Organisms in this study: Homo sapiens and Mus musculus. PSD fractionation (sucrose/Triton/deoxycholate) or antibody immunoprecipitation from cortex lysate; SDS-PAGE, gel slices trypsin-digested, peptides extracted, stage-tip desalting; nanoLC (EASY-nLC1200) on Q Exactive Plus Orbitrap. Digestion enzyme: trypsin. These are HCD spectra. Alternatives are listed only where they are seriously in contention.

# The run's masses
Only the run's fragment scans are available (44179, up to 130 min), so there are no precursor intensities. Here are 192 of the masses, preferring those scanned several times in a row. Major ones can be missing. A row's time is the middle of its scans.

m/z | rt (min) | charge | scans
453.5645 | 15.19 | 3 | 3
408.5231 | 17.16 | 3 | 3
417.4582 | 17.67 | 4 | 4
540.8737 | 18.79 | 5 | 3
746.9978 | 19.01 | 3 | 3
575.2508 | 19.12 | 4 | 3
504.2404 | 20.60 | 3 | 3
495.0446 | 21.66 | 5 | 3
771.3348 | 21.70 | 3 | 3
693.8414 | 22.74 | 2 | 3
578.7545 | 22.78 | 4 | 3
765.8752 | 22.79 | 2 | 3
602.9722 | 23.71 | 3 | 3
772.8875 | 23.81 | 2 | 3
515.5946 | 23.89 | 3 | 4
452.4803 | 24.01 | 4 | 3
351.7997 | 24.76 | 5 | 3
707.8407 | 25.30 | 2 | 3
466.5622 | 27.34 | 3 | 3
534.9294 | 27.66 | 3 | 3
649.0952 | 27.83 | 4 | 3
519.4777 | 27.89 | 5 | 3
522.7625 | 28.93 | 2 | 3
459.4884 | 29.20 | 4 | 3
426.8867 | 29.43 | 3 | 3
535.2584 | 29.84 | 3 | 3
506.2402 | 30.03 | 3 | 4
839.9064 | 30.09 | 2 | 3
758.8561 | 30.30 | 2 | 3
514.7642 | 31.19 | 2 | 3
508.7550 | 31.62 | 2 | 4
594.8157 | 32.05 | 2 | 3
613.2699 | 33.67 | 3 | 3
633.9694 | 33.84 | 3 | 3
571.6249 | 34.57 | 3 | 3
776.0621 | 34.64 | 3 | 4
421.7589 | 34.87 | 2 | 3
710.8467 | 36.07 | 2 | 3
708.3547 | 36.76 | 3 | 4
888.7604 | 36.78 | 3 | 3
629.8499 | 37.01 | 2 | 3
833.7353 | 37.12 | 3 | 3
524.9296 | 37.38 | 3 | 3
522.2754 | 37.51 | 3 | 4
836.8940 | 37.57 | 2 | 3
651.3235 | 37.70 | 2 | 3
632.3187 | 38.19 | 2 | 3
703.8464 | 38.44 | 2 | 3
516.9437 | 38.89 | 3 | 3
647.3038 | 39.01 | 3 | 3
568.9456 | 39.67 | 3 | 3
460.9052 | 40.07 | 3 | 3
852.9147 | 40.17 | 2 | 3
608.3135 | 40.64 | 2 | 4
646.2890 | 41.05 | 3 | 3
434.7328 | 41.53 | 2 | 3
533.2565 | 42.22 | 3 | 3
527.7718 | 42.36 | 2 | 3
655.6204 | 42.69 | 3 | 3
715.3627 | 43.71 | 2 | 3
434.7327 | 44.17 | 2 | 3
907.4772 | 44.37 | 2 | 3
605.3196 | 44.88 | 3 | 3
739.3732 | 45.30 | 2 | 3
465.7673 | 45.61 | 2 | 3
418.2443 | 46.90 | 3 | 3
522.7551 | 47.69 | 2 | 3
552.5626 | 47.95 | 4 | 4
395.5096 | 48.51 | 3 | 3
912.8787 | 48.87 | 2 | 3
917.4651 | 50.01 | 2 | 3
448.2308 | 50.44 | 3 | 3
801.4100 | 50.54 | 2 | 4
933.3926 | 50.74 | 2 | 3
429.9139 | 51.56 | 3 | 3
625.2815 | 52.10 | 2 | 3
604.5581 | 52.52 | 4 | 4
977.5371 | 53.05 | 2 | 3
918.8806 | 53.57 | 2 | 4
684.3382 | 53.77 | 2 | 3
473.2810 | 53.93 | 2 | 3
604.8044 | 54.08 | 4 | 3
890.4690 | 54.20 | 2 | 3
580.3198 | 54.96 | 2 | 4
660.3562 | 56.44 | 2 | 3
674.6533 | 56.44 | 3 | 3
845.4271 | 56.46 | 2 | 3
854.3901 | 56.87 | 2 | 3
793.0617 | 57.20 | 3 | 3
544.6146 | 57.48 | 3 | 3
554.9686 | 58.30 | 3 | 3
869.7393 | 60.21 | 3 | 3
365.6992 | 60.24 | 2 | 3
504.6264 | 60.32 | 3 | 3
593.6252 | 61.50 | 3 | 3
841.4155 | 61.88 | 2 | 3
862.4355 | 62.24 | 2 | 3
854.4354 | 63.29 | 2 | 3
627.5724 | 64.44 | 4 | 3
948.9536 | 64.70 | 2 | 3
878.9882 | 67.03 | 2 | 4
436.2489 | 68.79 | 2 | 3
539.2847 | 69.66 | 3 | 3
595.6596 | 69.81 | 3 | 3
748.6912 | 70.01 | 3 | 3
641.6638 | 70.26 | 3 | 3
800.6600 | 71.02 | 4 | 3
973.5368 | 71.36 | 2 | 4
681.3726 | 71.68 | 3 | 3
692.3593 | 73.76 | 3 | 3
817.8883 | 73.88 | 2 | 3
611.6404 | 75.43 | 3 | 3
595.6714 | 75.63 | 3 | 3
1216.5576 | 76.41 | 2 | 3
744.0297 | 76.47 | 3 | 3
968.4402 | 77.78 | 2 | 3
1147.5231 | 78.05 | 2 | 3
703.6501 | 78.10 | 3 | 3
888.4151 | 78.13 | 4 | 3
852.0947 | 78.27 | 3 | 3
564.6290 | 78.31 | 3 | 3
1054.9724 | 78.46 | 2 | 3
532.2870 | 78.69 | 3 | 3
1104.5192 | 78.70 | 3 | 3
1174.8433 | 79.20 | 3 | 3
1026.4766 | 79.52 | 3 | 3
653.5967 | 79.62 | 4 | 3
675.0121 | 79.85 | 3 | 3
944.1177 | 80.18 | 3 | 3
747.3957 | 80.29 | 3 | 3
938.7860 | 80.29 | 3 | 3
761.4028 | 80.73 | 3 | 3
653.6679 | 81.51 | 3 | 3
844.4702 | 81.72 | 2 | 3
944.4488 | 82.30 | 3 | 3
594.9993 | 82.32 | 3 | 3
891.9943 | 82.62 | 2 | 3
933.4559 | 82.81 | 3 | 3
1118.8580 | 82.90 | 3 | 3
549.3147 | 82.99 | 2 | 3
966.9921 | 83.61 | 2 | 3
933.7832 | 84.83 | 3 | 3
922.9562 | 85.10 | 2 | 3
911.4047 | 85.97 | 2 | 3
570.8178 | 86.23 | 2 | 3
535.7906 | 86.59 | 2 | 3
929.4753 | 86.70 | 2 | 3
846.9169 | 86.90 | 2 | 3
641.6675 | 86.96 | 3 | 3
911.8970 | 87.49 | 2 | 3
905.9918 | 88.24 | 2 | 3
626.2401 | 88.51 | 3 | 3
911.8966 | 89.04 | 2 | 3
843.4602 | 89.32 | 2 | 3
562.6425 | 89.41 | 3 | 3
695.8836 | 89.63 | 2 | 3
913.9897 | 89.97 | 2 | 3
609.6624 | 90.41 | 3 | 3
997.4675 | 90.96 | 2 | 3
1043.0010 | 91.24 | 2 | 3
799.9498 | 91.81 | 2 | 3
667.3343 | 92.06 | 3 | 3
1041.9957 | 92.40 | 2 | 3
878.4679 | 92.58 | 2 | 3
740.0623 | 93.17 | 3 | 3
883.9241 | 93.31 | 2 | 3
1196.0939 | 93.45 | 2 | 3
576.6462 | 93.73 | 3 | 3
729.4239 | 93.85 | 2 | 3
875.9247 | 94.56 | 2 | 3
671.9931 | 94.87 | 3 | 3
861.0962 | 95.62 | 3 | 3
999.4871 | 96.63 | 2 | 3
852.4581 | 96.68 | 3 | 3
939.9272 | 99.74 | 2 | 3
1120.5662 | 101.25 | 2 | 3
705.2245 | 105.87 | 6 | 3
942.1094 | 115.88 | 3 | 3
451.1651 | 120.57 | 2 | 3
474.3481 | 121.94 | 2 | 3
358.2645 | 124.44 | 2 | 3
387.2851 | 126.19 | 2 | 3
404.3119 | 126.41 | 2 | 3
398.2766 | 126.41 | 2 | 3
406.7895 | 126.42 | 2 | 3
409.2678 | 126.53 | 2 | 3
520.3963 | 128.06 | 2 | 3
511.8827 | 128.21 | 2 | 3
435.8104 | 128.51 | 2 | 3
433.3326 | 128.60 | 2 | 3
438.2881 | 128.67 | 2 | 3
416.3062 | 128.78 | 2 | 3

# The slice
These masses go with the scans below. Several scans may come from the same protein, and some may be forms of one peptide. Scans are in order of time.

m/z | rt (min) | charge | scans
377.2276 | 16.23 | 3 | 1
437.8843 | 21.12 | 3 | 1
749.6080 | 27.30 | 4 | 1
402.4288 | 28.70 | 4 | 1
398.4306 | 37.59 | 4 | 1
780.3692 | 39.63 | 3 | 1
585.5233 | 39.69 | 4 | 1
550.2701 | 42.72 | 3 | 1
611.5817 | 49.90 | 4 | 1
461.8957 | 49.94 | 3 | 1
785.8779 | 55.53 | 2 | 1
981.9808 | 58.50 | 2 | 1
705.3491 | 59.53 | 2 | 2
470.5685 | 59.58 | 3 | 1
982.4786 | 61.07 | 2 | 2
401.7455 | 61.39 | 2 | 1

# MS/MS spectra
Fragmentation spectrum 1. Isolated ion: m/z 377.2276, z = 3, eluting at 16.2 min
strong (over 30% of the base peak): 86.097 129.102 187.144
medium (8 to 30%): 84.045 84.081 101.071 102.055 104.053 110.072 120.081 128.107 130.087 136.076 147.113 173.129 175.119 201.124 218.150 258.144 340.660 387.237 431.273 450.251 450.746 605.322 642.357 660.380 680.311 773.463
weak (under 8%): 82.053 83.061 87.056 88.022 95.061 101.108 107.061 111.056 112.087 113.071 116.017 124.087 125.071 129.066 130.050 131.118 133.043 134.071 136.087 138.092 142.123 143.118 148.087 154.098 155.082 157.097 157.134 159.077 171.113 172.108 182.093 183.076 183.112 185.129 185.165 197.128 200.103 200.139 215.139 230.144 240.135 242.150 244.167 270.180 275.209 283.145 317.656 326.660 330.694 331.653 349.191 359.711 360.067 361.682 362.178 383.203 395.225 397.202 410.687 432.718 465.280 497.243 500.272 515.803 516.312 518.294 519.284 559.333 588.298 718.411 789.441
Labelled peaks: y1 +R = 175.119, y4 +GAK = 431.273, y5 +Q = 559.333, y6 +T = 660.380, y6(2+) = 330.694, y7 +I = 773.463, y7(2+) = 387.237, y9(2+) +GV = 465.280, y10(2+) +T = 515.803, b2 +VT = 201.124, b3 +G = 258.144, b2-H2O = 183.112, b3-H2O = 240.135, a2 = 173.129, int GVI = 270.180, imm(Q-NH3) = 84.045, imm(K-NH3) = 84.081, imm(L/I) = 86.097, imm(Q) = 101.071, imm(K) = 101.108, imm(R-NH3) = 112.087
Top hit: VTGVITQGAKR
Estimated probability: 99%
Source protein: EGF-like repeat and discoidin I-like domain-containing protein 3 (EDIL3, O43854)

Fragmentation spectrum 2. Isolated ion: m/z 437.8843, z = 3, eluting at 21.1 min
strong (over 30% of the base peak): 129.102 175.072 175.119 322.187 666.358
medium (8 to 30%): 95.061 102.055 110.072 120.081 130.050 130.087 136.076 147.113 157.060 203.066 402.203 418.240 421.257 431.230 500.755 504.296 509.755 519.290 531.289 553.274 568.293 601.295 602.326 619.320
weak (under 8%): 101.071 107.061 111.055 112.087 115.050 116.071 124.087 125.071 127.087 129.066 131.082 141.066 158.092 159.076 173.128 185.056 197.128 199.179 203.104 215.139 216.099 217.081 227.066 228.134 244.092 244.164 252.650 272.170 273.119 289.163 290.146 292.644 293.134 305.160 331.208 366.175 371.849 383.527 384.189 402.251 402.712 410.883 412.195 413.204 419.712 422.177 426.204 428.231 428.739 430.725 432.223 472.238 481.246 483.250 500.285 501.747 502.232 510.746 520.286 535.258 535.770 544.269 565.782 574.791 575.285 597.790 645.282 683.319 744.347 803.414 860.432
Labelled peaks: y1 +R = 175.119, y2 +F = 322.187, y3 +V = 421.257, y4 +M[+15.9949] = 568.293, y5 +D = 683.319, b5 = 500.285, b7 +ED = 744.347, y1-NH3 = 158.092, y2-NH3 = 305.160, y4-CH4SO = 504.296, y5-CH4SO = 619.320, y10-H2O(2+) = 597.790, b5-NH3 = 483.250, imm(E) = 102.055, imm(R-NH3) = 112.087, imm(F) = 120.081
Top hit: VKGTNEDM[+15.9949]VFR
Estimated probability: 98%
Source protein: EGF-like repeat and discoidin I-like domain-containing protein 3 (EDIL3, O43854)
Further peaks fit a co-eluting peptide: DSSGTGHFTSGVR (3+), giving b2 = 203.066, y3 = 331.208, y4 = 418.240, y5 = 519.290, y6 = 666.358, y7 = 803.414

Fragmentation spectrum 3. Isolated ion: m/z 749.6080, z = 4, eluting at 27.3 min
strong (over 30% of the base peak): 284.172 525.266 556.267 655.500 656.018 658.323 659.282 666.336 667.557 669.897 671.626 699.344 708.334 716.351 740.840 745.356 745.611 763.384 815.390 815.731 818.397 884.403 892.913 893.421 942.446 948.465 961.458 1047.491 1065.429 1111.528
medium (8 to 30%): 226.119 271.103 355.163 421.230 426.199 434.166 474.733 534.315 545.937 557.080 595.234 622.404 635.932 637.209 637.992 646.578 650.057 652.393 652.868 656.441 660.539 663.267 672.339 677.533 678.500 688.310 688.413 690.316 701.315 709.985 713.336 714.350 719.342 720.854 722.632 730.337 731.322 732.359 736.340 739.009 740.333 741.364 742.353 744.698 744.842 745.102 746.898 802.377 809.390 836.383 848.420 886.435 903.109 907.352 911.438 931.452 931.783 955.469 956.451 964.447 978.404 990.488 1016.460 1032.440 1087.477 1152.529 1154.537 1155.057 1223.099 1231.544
Labelled peaks: y2 +HK = 284.172, y3 +H = 421.230, y4 +I = 534.315, y6 +ND = 763.384, y8 +GQ = 948.465, y8(2+) = 474.733, y9 +Y = 1111.528, y9(2+) = 556.267, y14(2+) = 818.397, y14(3+) = 545.937, y23(3+) = 815.390, y24(3+) +V = 848.420, y26(3+) +SY = 931.783, b6 = 688.310, b11 = 1087.477, b13 +SG = 1231.544, b18(2+) = 892.913, b19(2+) +V = 942.446, y14-H2O(2+) = 809.390, b3-H2O = 271.103, b4-H2O = 434.166, parent-NH3(4+) = 745.102, int PQE = 355.163, int PQEA = 426.199, int PQEAV = 525.266, parent-NH3(4+) 13C = 745.356, parent-NH3(4+) 13C2 = 745.611, y23(3+) 13C = 815.731, b18(2+) 13C = 893.421
Top hit: NSSYVHGGVDASGKPQEAVYGQNDIHHK selected as M+1
Estimated probability: 90%
Source protein: Ras GTPase-activating protein-binding protein 2 (G3BP2, Q9UN86)

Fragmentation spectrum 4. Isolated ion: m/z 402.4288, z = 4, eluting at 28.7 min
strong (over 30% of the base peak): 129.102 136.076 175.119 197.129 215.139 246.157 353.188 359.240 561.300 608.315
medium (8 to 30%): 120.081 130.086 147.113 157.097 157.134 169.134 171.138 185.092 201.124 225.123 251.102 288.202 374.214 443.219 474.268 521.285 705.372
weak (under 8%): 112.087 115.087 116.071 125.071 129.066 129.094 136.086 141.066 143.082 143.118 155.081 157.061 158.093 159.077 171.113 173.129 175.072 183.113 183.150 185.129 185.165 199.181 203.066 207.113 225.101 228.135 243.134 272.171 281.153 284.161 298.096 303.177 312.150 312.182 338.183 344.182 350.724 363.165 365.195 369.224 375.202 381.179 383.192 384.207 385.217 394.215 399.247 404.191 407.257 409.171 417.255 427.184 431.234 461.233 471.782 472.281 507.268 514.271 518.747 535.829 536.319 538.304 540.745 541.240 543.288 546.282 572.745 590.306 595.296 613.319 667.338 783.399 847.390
Labelled peaks: y1 +R = 175.119, y2 +H = 312.182, y3 +M = 443.219, y5 +GI = 613.319, y7 +SM[+15.9949] = 847.390, y9(2+) +C[+57.0215]H = 572.745, b2 +AL = 185.129, y1-NH3 = 158.093, y7-CH4SO = 783.399, y9-CH4SO(2+) = 540.745, a2 = 157.134, imm(R-NH3) = 112.087, imm(Y) = 136.076
Top hit: ALDYC[+57.0215]HSM[+15.9949]GIMHR
Estimated probability: 90%
Source protein: Casein kinase II subunit alpha (CSNK2A1, P68400) (or a close relative)

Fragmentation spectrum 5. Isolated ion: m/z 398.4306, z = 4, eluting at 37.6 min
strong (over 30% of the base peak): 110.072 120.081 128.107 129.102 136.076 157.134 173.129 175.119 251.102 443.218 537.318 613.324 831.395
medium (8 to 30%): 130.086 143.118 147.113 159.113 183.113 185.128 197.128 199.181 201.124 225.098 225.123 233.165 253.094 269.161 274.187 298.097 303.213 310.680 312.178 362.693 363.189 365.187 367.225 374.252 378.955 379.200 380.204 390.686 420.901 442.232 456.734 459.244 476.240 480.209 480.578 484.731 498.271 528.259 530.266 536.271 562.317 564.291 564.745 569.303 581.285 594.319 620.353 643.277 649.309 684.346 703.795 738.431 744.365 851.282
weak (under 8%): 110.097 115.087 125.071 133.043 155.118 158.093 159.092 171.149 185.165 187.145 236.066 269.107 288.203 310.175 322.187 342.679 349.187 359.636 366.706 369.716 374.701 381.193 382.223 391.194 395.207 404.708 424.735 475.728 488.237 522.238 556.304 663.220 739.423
Relative to scan 4, the neutral mass is about 15.99 Da lighter. Recurring here: scan 4's b2, y1, y2, y3 and y5. Moved by the same mass, divided by the ion's charge: scan 4's y7 to 831.395, y9(2+) to 564.745.
Labelled peaks: y1 +R = 175.119, y2 +H = 312.178, y3 +M = 443.218, y4 +I = 556.304, y5 +G = 613.324, y6 +M = 744.365, y7 +S = 831.395, y8(2+) +H = 484.731, y9(2+) +C[+57.0215] = 564.745, y11(2+) +DY = 703.795, b2 +AL = 185.128, y1-NH3 = 158.093, y8-H2O(2+) = 475.728, a2 = 157.134, imm(H) = 110.072, imm(C(cam)) = 133.043, imm(Y) = 136.076
Top hit: ALDYC[+57.0215]HSMGIMHR
Estimated probability: 99%
Source protein: Casein kinase II subunit alpha (CSNK2A1, P68400) (or a close relative)

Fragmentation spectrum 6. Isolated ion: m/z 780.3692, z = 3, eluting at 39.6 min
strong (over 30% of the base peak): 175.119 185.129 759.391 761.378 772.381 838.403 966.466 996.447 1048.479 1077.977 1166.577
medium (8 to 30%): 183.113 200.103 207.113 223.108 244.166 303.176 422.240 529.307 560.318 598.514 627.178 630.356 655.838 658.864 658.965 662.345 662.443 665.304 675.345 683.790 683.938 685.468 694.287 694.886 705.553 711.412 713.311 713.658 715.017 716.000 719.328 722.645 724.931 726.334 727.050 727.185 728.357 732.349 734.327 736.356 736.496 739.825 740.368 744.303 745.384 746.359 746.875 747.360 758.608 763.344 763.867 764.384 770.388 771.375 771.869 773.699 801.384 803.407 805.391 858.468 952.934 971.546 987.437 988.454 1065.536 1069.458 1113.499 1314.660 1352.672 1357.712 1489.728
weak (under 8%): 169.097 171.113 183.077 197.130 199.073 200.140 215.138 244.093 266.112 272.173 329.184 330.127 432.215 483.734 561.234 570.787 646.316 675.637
Labelled peaks: y1 +R = 175.119, y2 +Q = 303.176, y4 +EK = 560.318, y5 +D = 675.345, y6 +Q = 803.407, y7 +Y = 966.466, y7(2+) = 483.734, y8 +V = 1065.536, y9 +T = 1166.577, y10 +W = 1352.672, y11 +H = 1489.728, y13(2+) +GE = 838.403, y15(2+) +ND = 952.934, y16(2+) +S = 996.447, y17(2+) +Y = 1077.977, y18(2+) +A = 1113.499, b2 +LA = 185.129, y11-H2O(2+) = 736.356, y12-NH3(2+) = 801.384, y16-H2O(2+) = 987.437, y17-NH3(2+) = 1069.458
Top hit: LAYSNDGEHWTVYQDEKQR
Estimated probability: 90%
Source protein: EGF-like repeat and discoidin I-like domain-containing protein 3 (EDIL3, O43854)

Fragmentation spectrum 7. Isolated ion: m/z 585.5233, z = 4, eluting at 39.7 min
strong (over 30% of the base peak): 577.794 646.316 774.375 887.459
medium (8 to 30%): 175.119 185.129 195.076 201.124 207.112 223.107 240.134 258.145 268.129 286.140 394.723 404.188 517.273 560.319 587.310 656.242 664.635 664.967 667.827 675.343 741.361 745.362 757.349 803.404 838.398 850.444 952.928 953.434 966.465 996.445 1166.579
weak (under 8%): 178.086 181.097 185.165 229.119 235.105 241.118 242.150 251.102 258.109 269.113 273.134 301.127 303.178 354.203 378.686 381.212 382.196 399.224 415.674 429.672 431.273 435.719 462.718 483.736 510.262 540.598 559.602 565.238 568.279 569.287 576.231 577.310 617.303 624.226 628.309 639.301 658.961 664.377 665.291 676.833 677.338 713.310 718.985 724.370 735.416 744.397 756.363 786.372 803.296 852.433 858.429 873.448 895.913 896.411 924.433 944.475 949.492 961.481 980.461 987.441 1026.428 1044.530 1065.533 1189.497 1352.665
The same neutral mass as scan 6, at another charge and at about the same time. Recurring here: that scan's y7, y7(2+), y8, y9, y10, y13(2+), y15(2+) and y16(2+).
Labelled peaks: y1 +R = 175.119, y2 +Q = 303.178, y3 +K = 431.273, y4 +E = 560.319, y5 +D = 675.343, y6 +Q = 803.404, y7 +Y = 966.465, y7(2+) = 483.736, y8 +V = 1065.533, y9 +T = 1166.579, y10 +W = 1352.665, y10(2+) = 676.833, y11(2+) +H = 745.362, y13(2+) +GE = 838.398, y14(2+) +D = 895.913, y15(2+) +N = 952.928, y16(2+) +S = 996.445, y16(3+) = 664.635, y17(3+) +Y = 718.985, b2 +LA = 185.129, y6-NH3 = 786.372, y10-H2O(2+) = 667.827, y16-H2O(2+) = 987.441, y16(3+) 13C = 664.967, y10(2+) 13C = 677.338, y14(2+) 13C = 896.411, y15(2+) 13C = 953.434
Top hit: LAYSNDGEHWTVYQDEKQR
Estimated probability: 99%
Source protein: EGF-like repeat and discoidin I-like domain-containing protein 3 (EDIL3, O43854)

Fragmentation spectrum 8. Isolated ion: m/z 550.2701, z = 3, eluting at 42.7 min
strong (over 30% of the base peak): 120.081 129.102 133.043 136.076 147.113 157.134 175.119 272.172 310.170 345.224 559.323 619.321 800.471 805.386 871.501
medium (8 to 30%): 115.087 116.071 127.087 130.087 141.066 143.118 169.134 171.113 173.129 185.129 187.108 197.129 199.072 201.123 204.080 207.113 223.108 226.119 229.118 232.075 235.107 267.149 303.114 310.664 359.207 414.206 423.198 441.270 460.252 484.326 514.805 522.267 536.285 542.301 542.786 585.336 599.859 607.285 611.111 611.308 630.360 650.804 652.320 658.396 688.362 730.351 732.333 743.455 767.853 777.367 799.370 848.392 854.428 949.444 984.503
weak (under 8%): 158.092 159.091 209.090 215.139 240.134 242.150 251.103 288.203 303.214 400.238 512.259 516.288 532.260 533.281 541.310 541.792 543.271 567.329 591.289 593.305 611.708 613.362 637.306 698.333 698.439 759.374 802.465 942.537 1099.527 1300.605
Labelled peaks: y1 +K = 147.113, y4 +AMY = 512.259, y5 +W = 698.333, y6 +T = 799.370, y8 +GK = 984.503, y9 +D = 1099.527, y10(2+) +N = 607.285, y11 +S = 1300.605, y11(2+) = 650.804, y12(2+) +Y = 732.333, y13(2+) +A = 767.853, b2 +IA = 185.129, y1-H2O = 129.102, y1-NH3 = 130.087, a2 = 157.134, imm(Y) = 136.076, imm(W) = 159.091
Top hit: IAYSNDGKTWAMYK selected as M+1
Estimated probability: 99%
Source protein: EGF-like repeat and discoidin I-like domain-containing protein 3 (EDIL3, O43854)

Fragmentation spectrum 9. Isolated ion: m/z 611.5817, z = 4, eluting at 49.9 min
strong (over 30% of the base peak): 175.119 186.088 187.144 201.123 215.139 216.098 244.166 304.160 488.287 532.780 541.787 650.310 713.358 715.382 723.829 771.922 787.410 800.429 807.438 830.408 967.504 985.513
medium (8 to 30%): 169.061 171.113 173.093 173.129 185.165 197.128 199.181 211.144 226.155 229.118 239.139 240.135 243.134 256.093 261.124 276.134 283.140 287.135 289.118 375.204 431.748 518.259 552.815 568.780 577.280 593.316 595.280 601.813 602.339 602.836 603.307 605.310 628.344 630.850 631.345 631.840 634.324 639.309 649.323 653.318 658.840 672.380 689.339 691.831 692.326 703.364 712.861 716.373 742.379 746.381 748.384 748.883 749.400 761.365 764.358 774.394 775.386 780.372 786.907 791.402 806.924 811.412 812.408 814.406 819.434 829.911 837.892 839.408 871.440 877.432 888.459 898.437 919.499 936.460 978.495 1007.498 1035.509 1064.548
Labelled peaks: y2 +PK = 244.166, y4 +PF = 488.287, y7 +GNQ = 787.410, y8 +T = 888.459, y9 +P = 985.513, y10(2+) +P = 541.787, b2 +GQ = 186.088, b8 = 749.400, b8(2+) = 375.204, b9(2+) +I = 431.748, b11(2+) +IE = 552.815, b12(2+) +V = 602.339, b13(2+) +G = 630.850, y2-H2O = 226.155, y6-NH3 = 713.358, y8-NH3 = 871.440, y9-H2O = 967.504, y10-H2O = 1064.548, y10-H2O(2+) = 532.780, b2-NH3 = 169.061, b14-H2O(2+) = 672.380, int PPTGNQ = 595.280, b12(2+) 13C = 602.836
Top hit: GQAGGKLHIIEVGTPPTGNQPFPK
Estimated probability: 99%
Source protein: Clathrin heavy chain 1 (CLTC, Q00610)

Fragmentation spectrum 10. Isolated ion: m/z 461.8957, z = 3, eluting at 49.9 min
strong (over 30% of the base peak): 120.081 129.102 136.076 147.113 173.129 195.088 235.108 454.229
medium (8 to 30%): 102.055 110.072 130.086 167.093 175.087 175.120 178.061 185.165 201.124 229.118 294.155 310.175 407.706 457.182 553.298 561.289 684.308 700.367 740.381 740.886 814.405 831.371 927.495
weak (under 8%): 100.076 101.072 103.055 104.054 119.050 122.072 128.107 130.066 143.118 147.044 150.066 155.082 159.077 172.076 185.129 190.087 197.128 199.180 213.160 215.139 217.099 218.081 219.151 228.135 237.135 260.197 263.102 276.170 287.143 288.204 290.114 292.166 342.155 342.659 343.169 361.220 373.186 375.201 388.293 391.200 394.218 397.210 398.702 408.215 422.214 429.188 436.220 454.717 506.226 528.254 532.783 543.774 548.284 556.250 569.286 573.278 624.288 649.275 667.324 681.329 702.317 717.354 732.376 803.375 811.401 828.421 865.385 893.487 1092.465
Labelled peaks: y1 +K = 147.113, y2 +Y = 310.175, y3 +S = 397.210, y4 +G = 454.229, y5 +V = 553.298, y6 +F = 700.367, y7 +Q = 828.421, y8 +V = 927.495, y9(2+) +H = 532.783, y10(2+) +G = 561.289, b2 +DF = 263.102, b4 +GH = 457.182, b5 +V = 556.250, b6 +Q = 684.308, b6(2+) = 342.659, b7 +F = 831.371, y1-H2O = 129.102, y1-NH3 = 130.086, y2-H2O = 292.166, y4-H2O = 436.220, y7-NH3 = 811.401, a2 = 235.108, a4 = 429.188, a5 = 528.254, int GH-CO = 167.093, int GH = 195.088, int VQ = 228.135, int HV = 237.135, int GHV = 294.155, int FGH = 342.155, int VQF = 375.201, int FVGS = 391.200, int GHVQ = 422.214, imm(Q) = 101.072, imm(H) = 110.072, imm(F) = 120.081, imm(Y) = 136.076
Top hit: DFGHVQFVGSYK
Estimated probability: 99%
Source protein: EGF-like repeat and discoidin I-like domain-containing protein 3 (EDIL3, O43854)

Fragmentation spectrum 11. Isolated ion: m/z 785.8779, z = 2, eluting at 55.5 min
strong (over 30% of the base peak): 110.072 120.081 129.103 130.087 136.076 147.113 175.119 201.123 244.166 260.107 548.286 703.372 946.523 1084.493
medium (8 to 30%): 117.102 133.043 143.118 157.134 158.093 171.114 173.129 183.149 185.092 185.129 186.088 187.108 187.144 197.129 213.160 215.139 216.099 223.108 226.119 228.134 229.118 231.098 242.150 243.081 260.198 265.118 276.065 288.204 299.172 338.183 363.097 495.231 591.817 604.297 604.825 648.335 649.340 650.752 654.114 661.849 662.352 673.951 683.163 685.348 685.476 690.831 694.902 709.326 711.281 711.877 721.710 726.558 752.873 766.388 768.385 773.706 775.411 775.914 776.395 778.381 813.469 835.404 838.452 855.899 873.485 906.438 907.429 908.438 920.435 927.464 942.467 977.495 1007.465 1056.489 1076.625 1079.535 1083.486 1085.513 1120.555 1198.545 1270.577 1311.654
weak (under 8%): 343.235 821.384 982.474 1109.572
Labelled peaks: y1 +K = 147.113, y2 +P = 244.166, y3 +V = 343.235, y8 = 946.523, y11 +DSY = 1311.654, b2 +VC[+57.0215] = 260.107, y1-H2O = 129.103, y1-NH3 = 130.087, imm(C(cam)) = 133.043, imm(Y) = 136.076
Top hit: VC[+57.0215]DSYPTELYVPK
Estimated probability: 99%
Source protein: Phosphatidylinositol-3-phosphate phosphatase MTMR7 (MTMR7, Q9Y216)

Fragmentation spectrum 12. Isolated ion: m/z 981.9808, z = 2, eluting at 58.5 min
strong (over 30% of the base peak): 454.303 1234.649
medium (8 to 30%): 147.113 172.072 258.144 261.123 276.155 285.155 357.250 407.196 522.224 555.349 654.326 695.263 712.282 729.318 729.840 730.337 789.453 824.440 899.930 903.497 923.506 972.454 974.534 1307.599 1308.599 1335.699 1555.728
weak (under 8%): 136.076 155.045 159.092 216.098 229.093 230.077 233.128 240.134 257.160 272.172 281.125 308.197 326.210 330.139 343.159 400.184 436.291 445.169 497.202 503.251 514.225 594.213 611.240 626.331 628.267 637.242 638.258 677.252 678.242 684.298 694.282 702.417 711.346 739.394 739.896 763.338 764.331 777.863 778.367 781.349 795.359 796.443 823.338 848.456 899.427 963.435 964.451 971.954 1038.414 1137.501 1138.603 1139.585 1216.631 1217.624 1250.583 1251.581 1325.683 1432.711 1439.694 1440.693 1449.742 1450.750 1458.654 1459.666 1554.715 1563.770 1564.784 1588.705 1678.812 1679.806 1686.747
Labelled peaks: y1 +K = 147.113, y3 +PI = 357.250, y4 +P = 454.303, y5 +T = 555.349, y6 +F = 702.417, y7 +S = 789.453, y8 +N = 903.497, y9 +A = 974.534, y11 +PY = 1234.649, y12 +T = 1335.699, y13 +N = 1449.742, y14 +N = 1563.770, y15 +D = 1678.812, b2 +GN = 172.072, b3 +I = 285.155, b4 +D = 400.184, b5 +N = 514.225, b6 +N = 628.267, b7 +T = 729.318, y4-H2O = 436.291, y11-H2O = 1216.631, y11-NH3 = 1217.624, y13-NH3 = 1432.711, b2-NH3 = 155.045, b5-NH3 = 497.202, b6-NH3 = 611.240, b15-H2O = 1588.705, b16-NH3 = 1686.747, a3 = 257.160, int NT = 216.098, int NN = 229.093, int DN = 230.077, int PY-CO = 233.128, int PY = 261.123, int PPI = 308.197, int NNT = 330.139, int NID = 343.159, int DNNT = 445.169, imm(Y) = 136.076, y13 13C = 1450.750, y14 13C = 1564.784, y15 13C = 1679.806
Top hit: GNIDNNTPYANSFTPPIK
Estimated probability: 99%
Source protein: EGF-like repeat and discoidin I-like domain-containing protein 3 (EDIL3, O43854)

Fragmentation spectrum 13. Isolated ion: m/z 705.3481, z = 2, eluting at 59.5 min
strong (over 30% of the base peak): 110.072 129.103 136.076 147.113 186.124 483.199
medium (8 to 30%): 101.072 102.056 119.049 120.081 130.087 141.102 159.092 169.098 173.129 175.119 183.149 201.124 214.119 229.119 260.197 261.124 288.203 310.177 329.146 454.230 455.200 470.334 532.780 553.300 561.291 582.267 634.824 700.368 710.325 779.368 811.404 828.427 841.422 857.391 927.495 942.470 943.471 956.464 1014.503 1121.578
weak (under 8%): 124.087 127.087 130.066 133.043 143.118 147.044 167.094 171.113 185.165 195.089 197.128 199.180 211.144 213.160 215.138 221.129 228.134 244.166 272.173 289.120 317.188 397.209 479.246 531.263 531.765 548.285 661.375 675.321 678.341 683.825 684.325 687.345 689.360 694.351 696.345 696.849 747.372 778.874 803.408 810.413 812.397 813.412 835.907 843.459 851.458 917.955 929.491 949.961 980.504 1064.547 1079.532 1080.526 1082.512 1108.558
Compared with scan 10, the neutral mass is about 26.02 Da heavier. Recurring here: scan 10's y3, y4, y5, y6, y7, y8, y9(2+) and y10(2+). Shifted by that mass: scan 10's b2 to 289.120, b4 to 483.199, b5 to 582.267, b6 to 710.325, b7 to 857.391.
Labelled peaks: y1 +K = 147.113, y2 +Y = 310.177, y3 +S = 397.209, y4 +G = 454.230, y5 +V = 553.300, y6 +F = 700.368, y7 +Q = 828.427, y8 +V = 927.495, y9 +H = 1064.547, y9(2+) = 532.780, y10 +G = 1121.578, y10(2+) = 561.291, y11(2+) +F = 634.824, b2 +[+26.0157]-DF = 289.120, b4 +GH = 483.199, b5 +V = 582.267, b6 +Q = 710.325, b7 +F = 857.391, b8 +V = 956.464, y1-H2O = 129.103, y1-NH3 = 130.087, y7-H2O = 810.413, y7-NH3 = 811.404, b10-H2O = 1082.512, a2 = 261.124, parent-H2O(2+) = 696.345, int GH-CO = 167.094, int GH = 195.089, int VQ = 228.134, imm(Q) = 101.072, imm(H) = 110.072, imm(F) = 120.081, imm(Y) = 136.076, parent-H2O(2+) 13C = 696.849
Top hit: [+26.0157]-DFGHVQFVGSYK
Estimated probability: 90%
Source protein: EGF-like repeat and discoidin I-like domain-containing protein 3 (EDIL3, O43854)

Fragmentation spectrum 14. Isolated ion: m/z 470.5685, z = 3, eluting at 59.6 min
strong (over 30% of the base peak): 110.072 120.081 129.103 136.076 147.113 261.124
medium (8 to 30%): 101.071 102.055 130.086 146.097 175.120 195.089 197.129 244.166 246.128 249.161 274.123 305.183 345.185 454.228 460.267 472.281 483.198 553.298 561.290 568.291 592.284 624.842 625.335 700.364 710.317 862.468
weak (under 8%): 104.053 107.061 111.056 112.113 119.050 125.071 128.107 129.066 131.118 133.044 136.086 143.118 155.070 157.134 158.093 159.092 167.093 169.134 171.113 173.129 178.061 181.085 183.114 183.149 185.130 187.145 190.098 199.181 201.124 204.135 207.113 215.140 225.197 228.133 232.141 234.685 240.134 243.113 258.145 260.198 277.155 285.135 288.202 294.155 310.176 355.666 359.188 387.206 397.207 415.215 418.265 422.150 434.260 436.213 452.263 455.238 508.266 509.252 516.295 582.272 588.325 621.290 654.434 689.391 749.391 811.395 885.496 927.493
The same neutral mass as scan 13, in a different charge state and at about the same time. The peaks in common include scan 13's y1, y2, y3, y4, y5, y6, y8 and y10(2+).
Labelled peaks: y1 +K = 147.113, y2 +Y = 310.176, y3 +S = 397.207, y4 +G = 454.228, y5 +V = 553.298, y5(2+) = 277.155, y6 +F = 700.364, y8 +VQ = 927.493, y10(2+) +GH = 561.290, b4 = 483.198, b5 +V = 582.272, b6 +Q = 710.317, b6(2+) = 355.666, y1-H2O = 129.103, y1-NH3 = 130.086, y4-H2O = 436.213, y7-NH3 = 811.395, a2 = 261.124, int GH-CO = 167.093, int GH = 195.089, int VQ = 228.133, int GHV = 294.155, imm(Q) = 101.071, imm(H) = 110.072, imm(F) = 120.081, imm(Y) = 136.076
Top hit: [+26.0157]-DFGHVQFVGSYK
Estimated probability: 85%
Source protein: EGF-like repeat and discoidin I-like domain-containing protein 3 (EDIL3, O43854)

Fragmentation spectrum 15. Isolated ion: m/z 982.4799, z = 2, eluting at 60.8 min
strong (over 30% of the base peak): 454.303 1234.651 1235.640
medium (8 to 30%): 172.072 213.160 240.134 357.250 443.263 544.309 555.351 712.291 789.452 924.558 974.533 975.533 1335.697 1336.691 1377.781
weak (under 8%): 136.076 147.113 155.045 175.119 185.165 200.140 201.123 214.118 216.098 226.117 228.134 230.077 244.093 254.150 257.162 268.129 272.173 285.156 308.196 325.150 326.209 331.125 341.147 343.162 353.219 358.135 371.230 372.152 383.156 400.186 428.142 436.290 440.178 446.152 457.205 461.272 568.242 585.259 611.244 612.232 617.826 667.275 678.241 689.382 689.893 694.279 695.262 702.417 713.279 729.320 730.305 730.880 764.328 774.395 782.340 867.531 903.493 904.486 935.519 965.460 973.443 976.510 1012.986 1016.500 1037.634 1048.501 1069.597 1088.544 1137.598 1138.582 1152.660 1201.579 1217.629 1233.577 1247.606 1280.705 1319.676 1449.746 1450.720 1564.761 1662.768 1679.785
Relative to scan 12, this peptide measures about 1.00 Da heavier. Shared peaks include scan 12's y4, y5, y6, y7, y8, y9, y11 and y12. Shifted by that mass: scan 12's b7 to 730.305, y13 to 1450.720, y14 to 1564.761, y15 to 1679.785.
Labelled peaks: y1 +K = 147.113, y3 +PI = 357.250, y4 +P = 454.303, y5 +T = 555.351, y6 +F = 702.417, y7 +S = 789.452, y8 +N = 903.493, y9 +A = 974.533, y10 +Y = 1137.598, y11 +P = 1234.651, y11(2+) = 617.826, y12 +T = 1335.697, y13 +N[+0.9840] = 1450.720, y14 +N = 1564.761, y15 +D = 1679.785, b2 +GN = 172.072, b3 +I = 285.156, b4 +D = 400.186, b7 +NN[+0.9840]T = 730.305, y4-H2O = 436.290, y11-NH3 = 1217.629, y15-NH3 = 1662.768, b2-NH3 = 155.045, b3-NH3 = 268.129, b4-NH3 = 383.156, b6-H2O = 611.244, b6-NH3 = 612.232, b7-H2O = 712.291, b7-NH3 = 713.279, a3 = 257.162, int NI-CO = 200.140, int NI = 228.134, int DN = 230.077, int PPI = 308.196, int NN[+0.9840]T = 331.125, int NID = 343.162, int DNN[+0.9840]T = 446.152, int NIDN = 457.205, imm(Y) = 136.076, y9 13C = 975.533, y12 13C = 1336.691
Top hit: GNIDNN[+0.9840]TPYANSFTPPIK
Estimated probability: 75%
Other possibilities: GNIDN[+0.9840]NTPYANSFTPPIK (confidence 20%)
These differ only in where the modification sits.
Source protein: EGF-like repeat and discoidin I-like domain-containing protein 3 (EDIL3, O43854)

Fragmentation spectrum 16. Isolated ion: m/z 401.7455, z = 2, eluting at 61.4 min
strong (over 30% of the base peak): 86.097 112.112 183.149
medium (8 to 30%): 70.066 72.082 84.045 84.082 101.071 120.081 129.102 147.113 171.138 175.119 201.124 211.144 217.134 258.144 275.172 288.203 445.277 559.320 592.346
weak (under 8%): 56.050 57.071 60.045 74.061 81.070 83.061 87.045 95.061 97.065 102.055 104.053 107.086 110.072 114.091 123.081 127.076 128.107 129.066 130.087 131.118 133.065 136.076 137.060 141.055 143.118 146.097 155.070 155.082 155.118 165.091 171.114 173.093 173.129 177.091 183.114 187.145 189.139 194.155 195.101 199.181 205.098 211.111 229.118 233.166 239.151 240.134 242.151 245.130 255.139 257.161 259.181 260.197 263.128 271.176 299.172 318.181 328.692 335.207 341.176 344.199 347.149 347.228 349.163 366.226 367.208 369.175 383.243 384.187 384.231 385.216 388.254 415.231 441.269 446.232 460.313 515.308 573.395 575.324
Labelled peaks: y1 +K = 147.113, y2 +Q = 275.172, y3 +L = 388.254, y4 +G = 445.277, y5 +F = 592.346, b2 +[+26.0157]-AL = 211.144, b4 +FG = 415.231, y1-H2O = 129.102, y1-NH3 = 130.087, y2-H2O = 257.161, y2-NH3 = 258.144, y5-NH3 = 575.324, a1 = 70.066, a2 = 183.149, int GL-CO = 143.118, int GL = 171.114, int FG = 205.098, int LQ = 242.151, int GLQ = 299.172, int LFG = 318.181, imm(Q-NH3) = 84.045, imm(K-NH3) = 84.082, imm(L/I) = 86.097, imm(Q) = 101.071, imm(F) = 120.081
Top hit: [+26.0157]-ALFGLQK
Estimated probability: 85%
Source protein: EGF-like repeat and discoidin I-like domain-containing protein 3 (EDIL3, O43854)

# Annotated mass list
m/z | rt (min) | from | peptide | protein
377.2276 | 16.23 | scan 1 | VTGVITQGAKR | EDIL3
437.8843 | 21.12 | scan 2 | VKGTNEDM[+15.9949]VFR | EDIL3
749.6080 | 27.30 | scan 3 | NSSYVHGGVDASGKPQEAVYGQNDIHHK selected as M+1 | G3BP2
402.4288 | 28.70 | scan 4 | ALDYC[+57.0215]HSM[+15.9949]GIMHR | CSNK2A1 (or a close relative)
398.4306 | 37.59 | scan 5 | ALDYC[+57.0215]HSMGIMHR | CSNK2A1 (or a close relative)
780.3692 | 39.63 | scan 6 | LAYSNDGEHWTVYQDEKQR | EDIL3
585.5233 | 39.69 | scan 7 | LAYSNDGEHWTVYQDEKQR | EDIL3
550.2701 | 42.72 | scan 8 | IAYSNDGKTWAMYK selected as M+1 | EDIL3
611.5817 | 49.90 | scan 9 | GQAGGKLHIIEVGTPPTGNQPFPK | CLTC
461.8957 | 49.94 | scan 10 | DFGHVQFVGSYK | EDIL3
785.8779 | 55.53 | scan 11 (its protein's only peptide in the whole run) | VC[+57.0215]DSYPTELYVPK | MTMR7 (rests on one peptide)
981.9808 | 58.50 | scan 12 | GNIDNNTPYANSFTPPIK | EDIL3
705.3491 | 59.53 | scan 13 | [+26.0157]-DFGHVQFVGSYK | EDIL3
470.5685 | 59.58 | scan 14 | [+26.0157]-DFGHVQFVGSYK | EDIL3
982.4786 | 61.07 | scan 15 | GNIDNN[+0.9840]TPYANSFTPPIK (site uncertain) | EDIL3
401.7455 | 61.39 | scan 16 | [+26.0157]-ALFGLQK | EDIL3

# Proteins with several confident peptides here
- Scans 1, 2, 6, 7, 8, 10, 12, 13, 14, 15 and 16: 7 peptides of EGF-like repeat and discoidin I-like domain-containing protein 3 (EDIL3, O43854). These scans cover residues 182-188, 226-236, 248-290 and 398-428 of its 480 residues.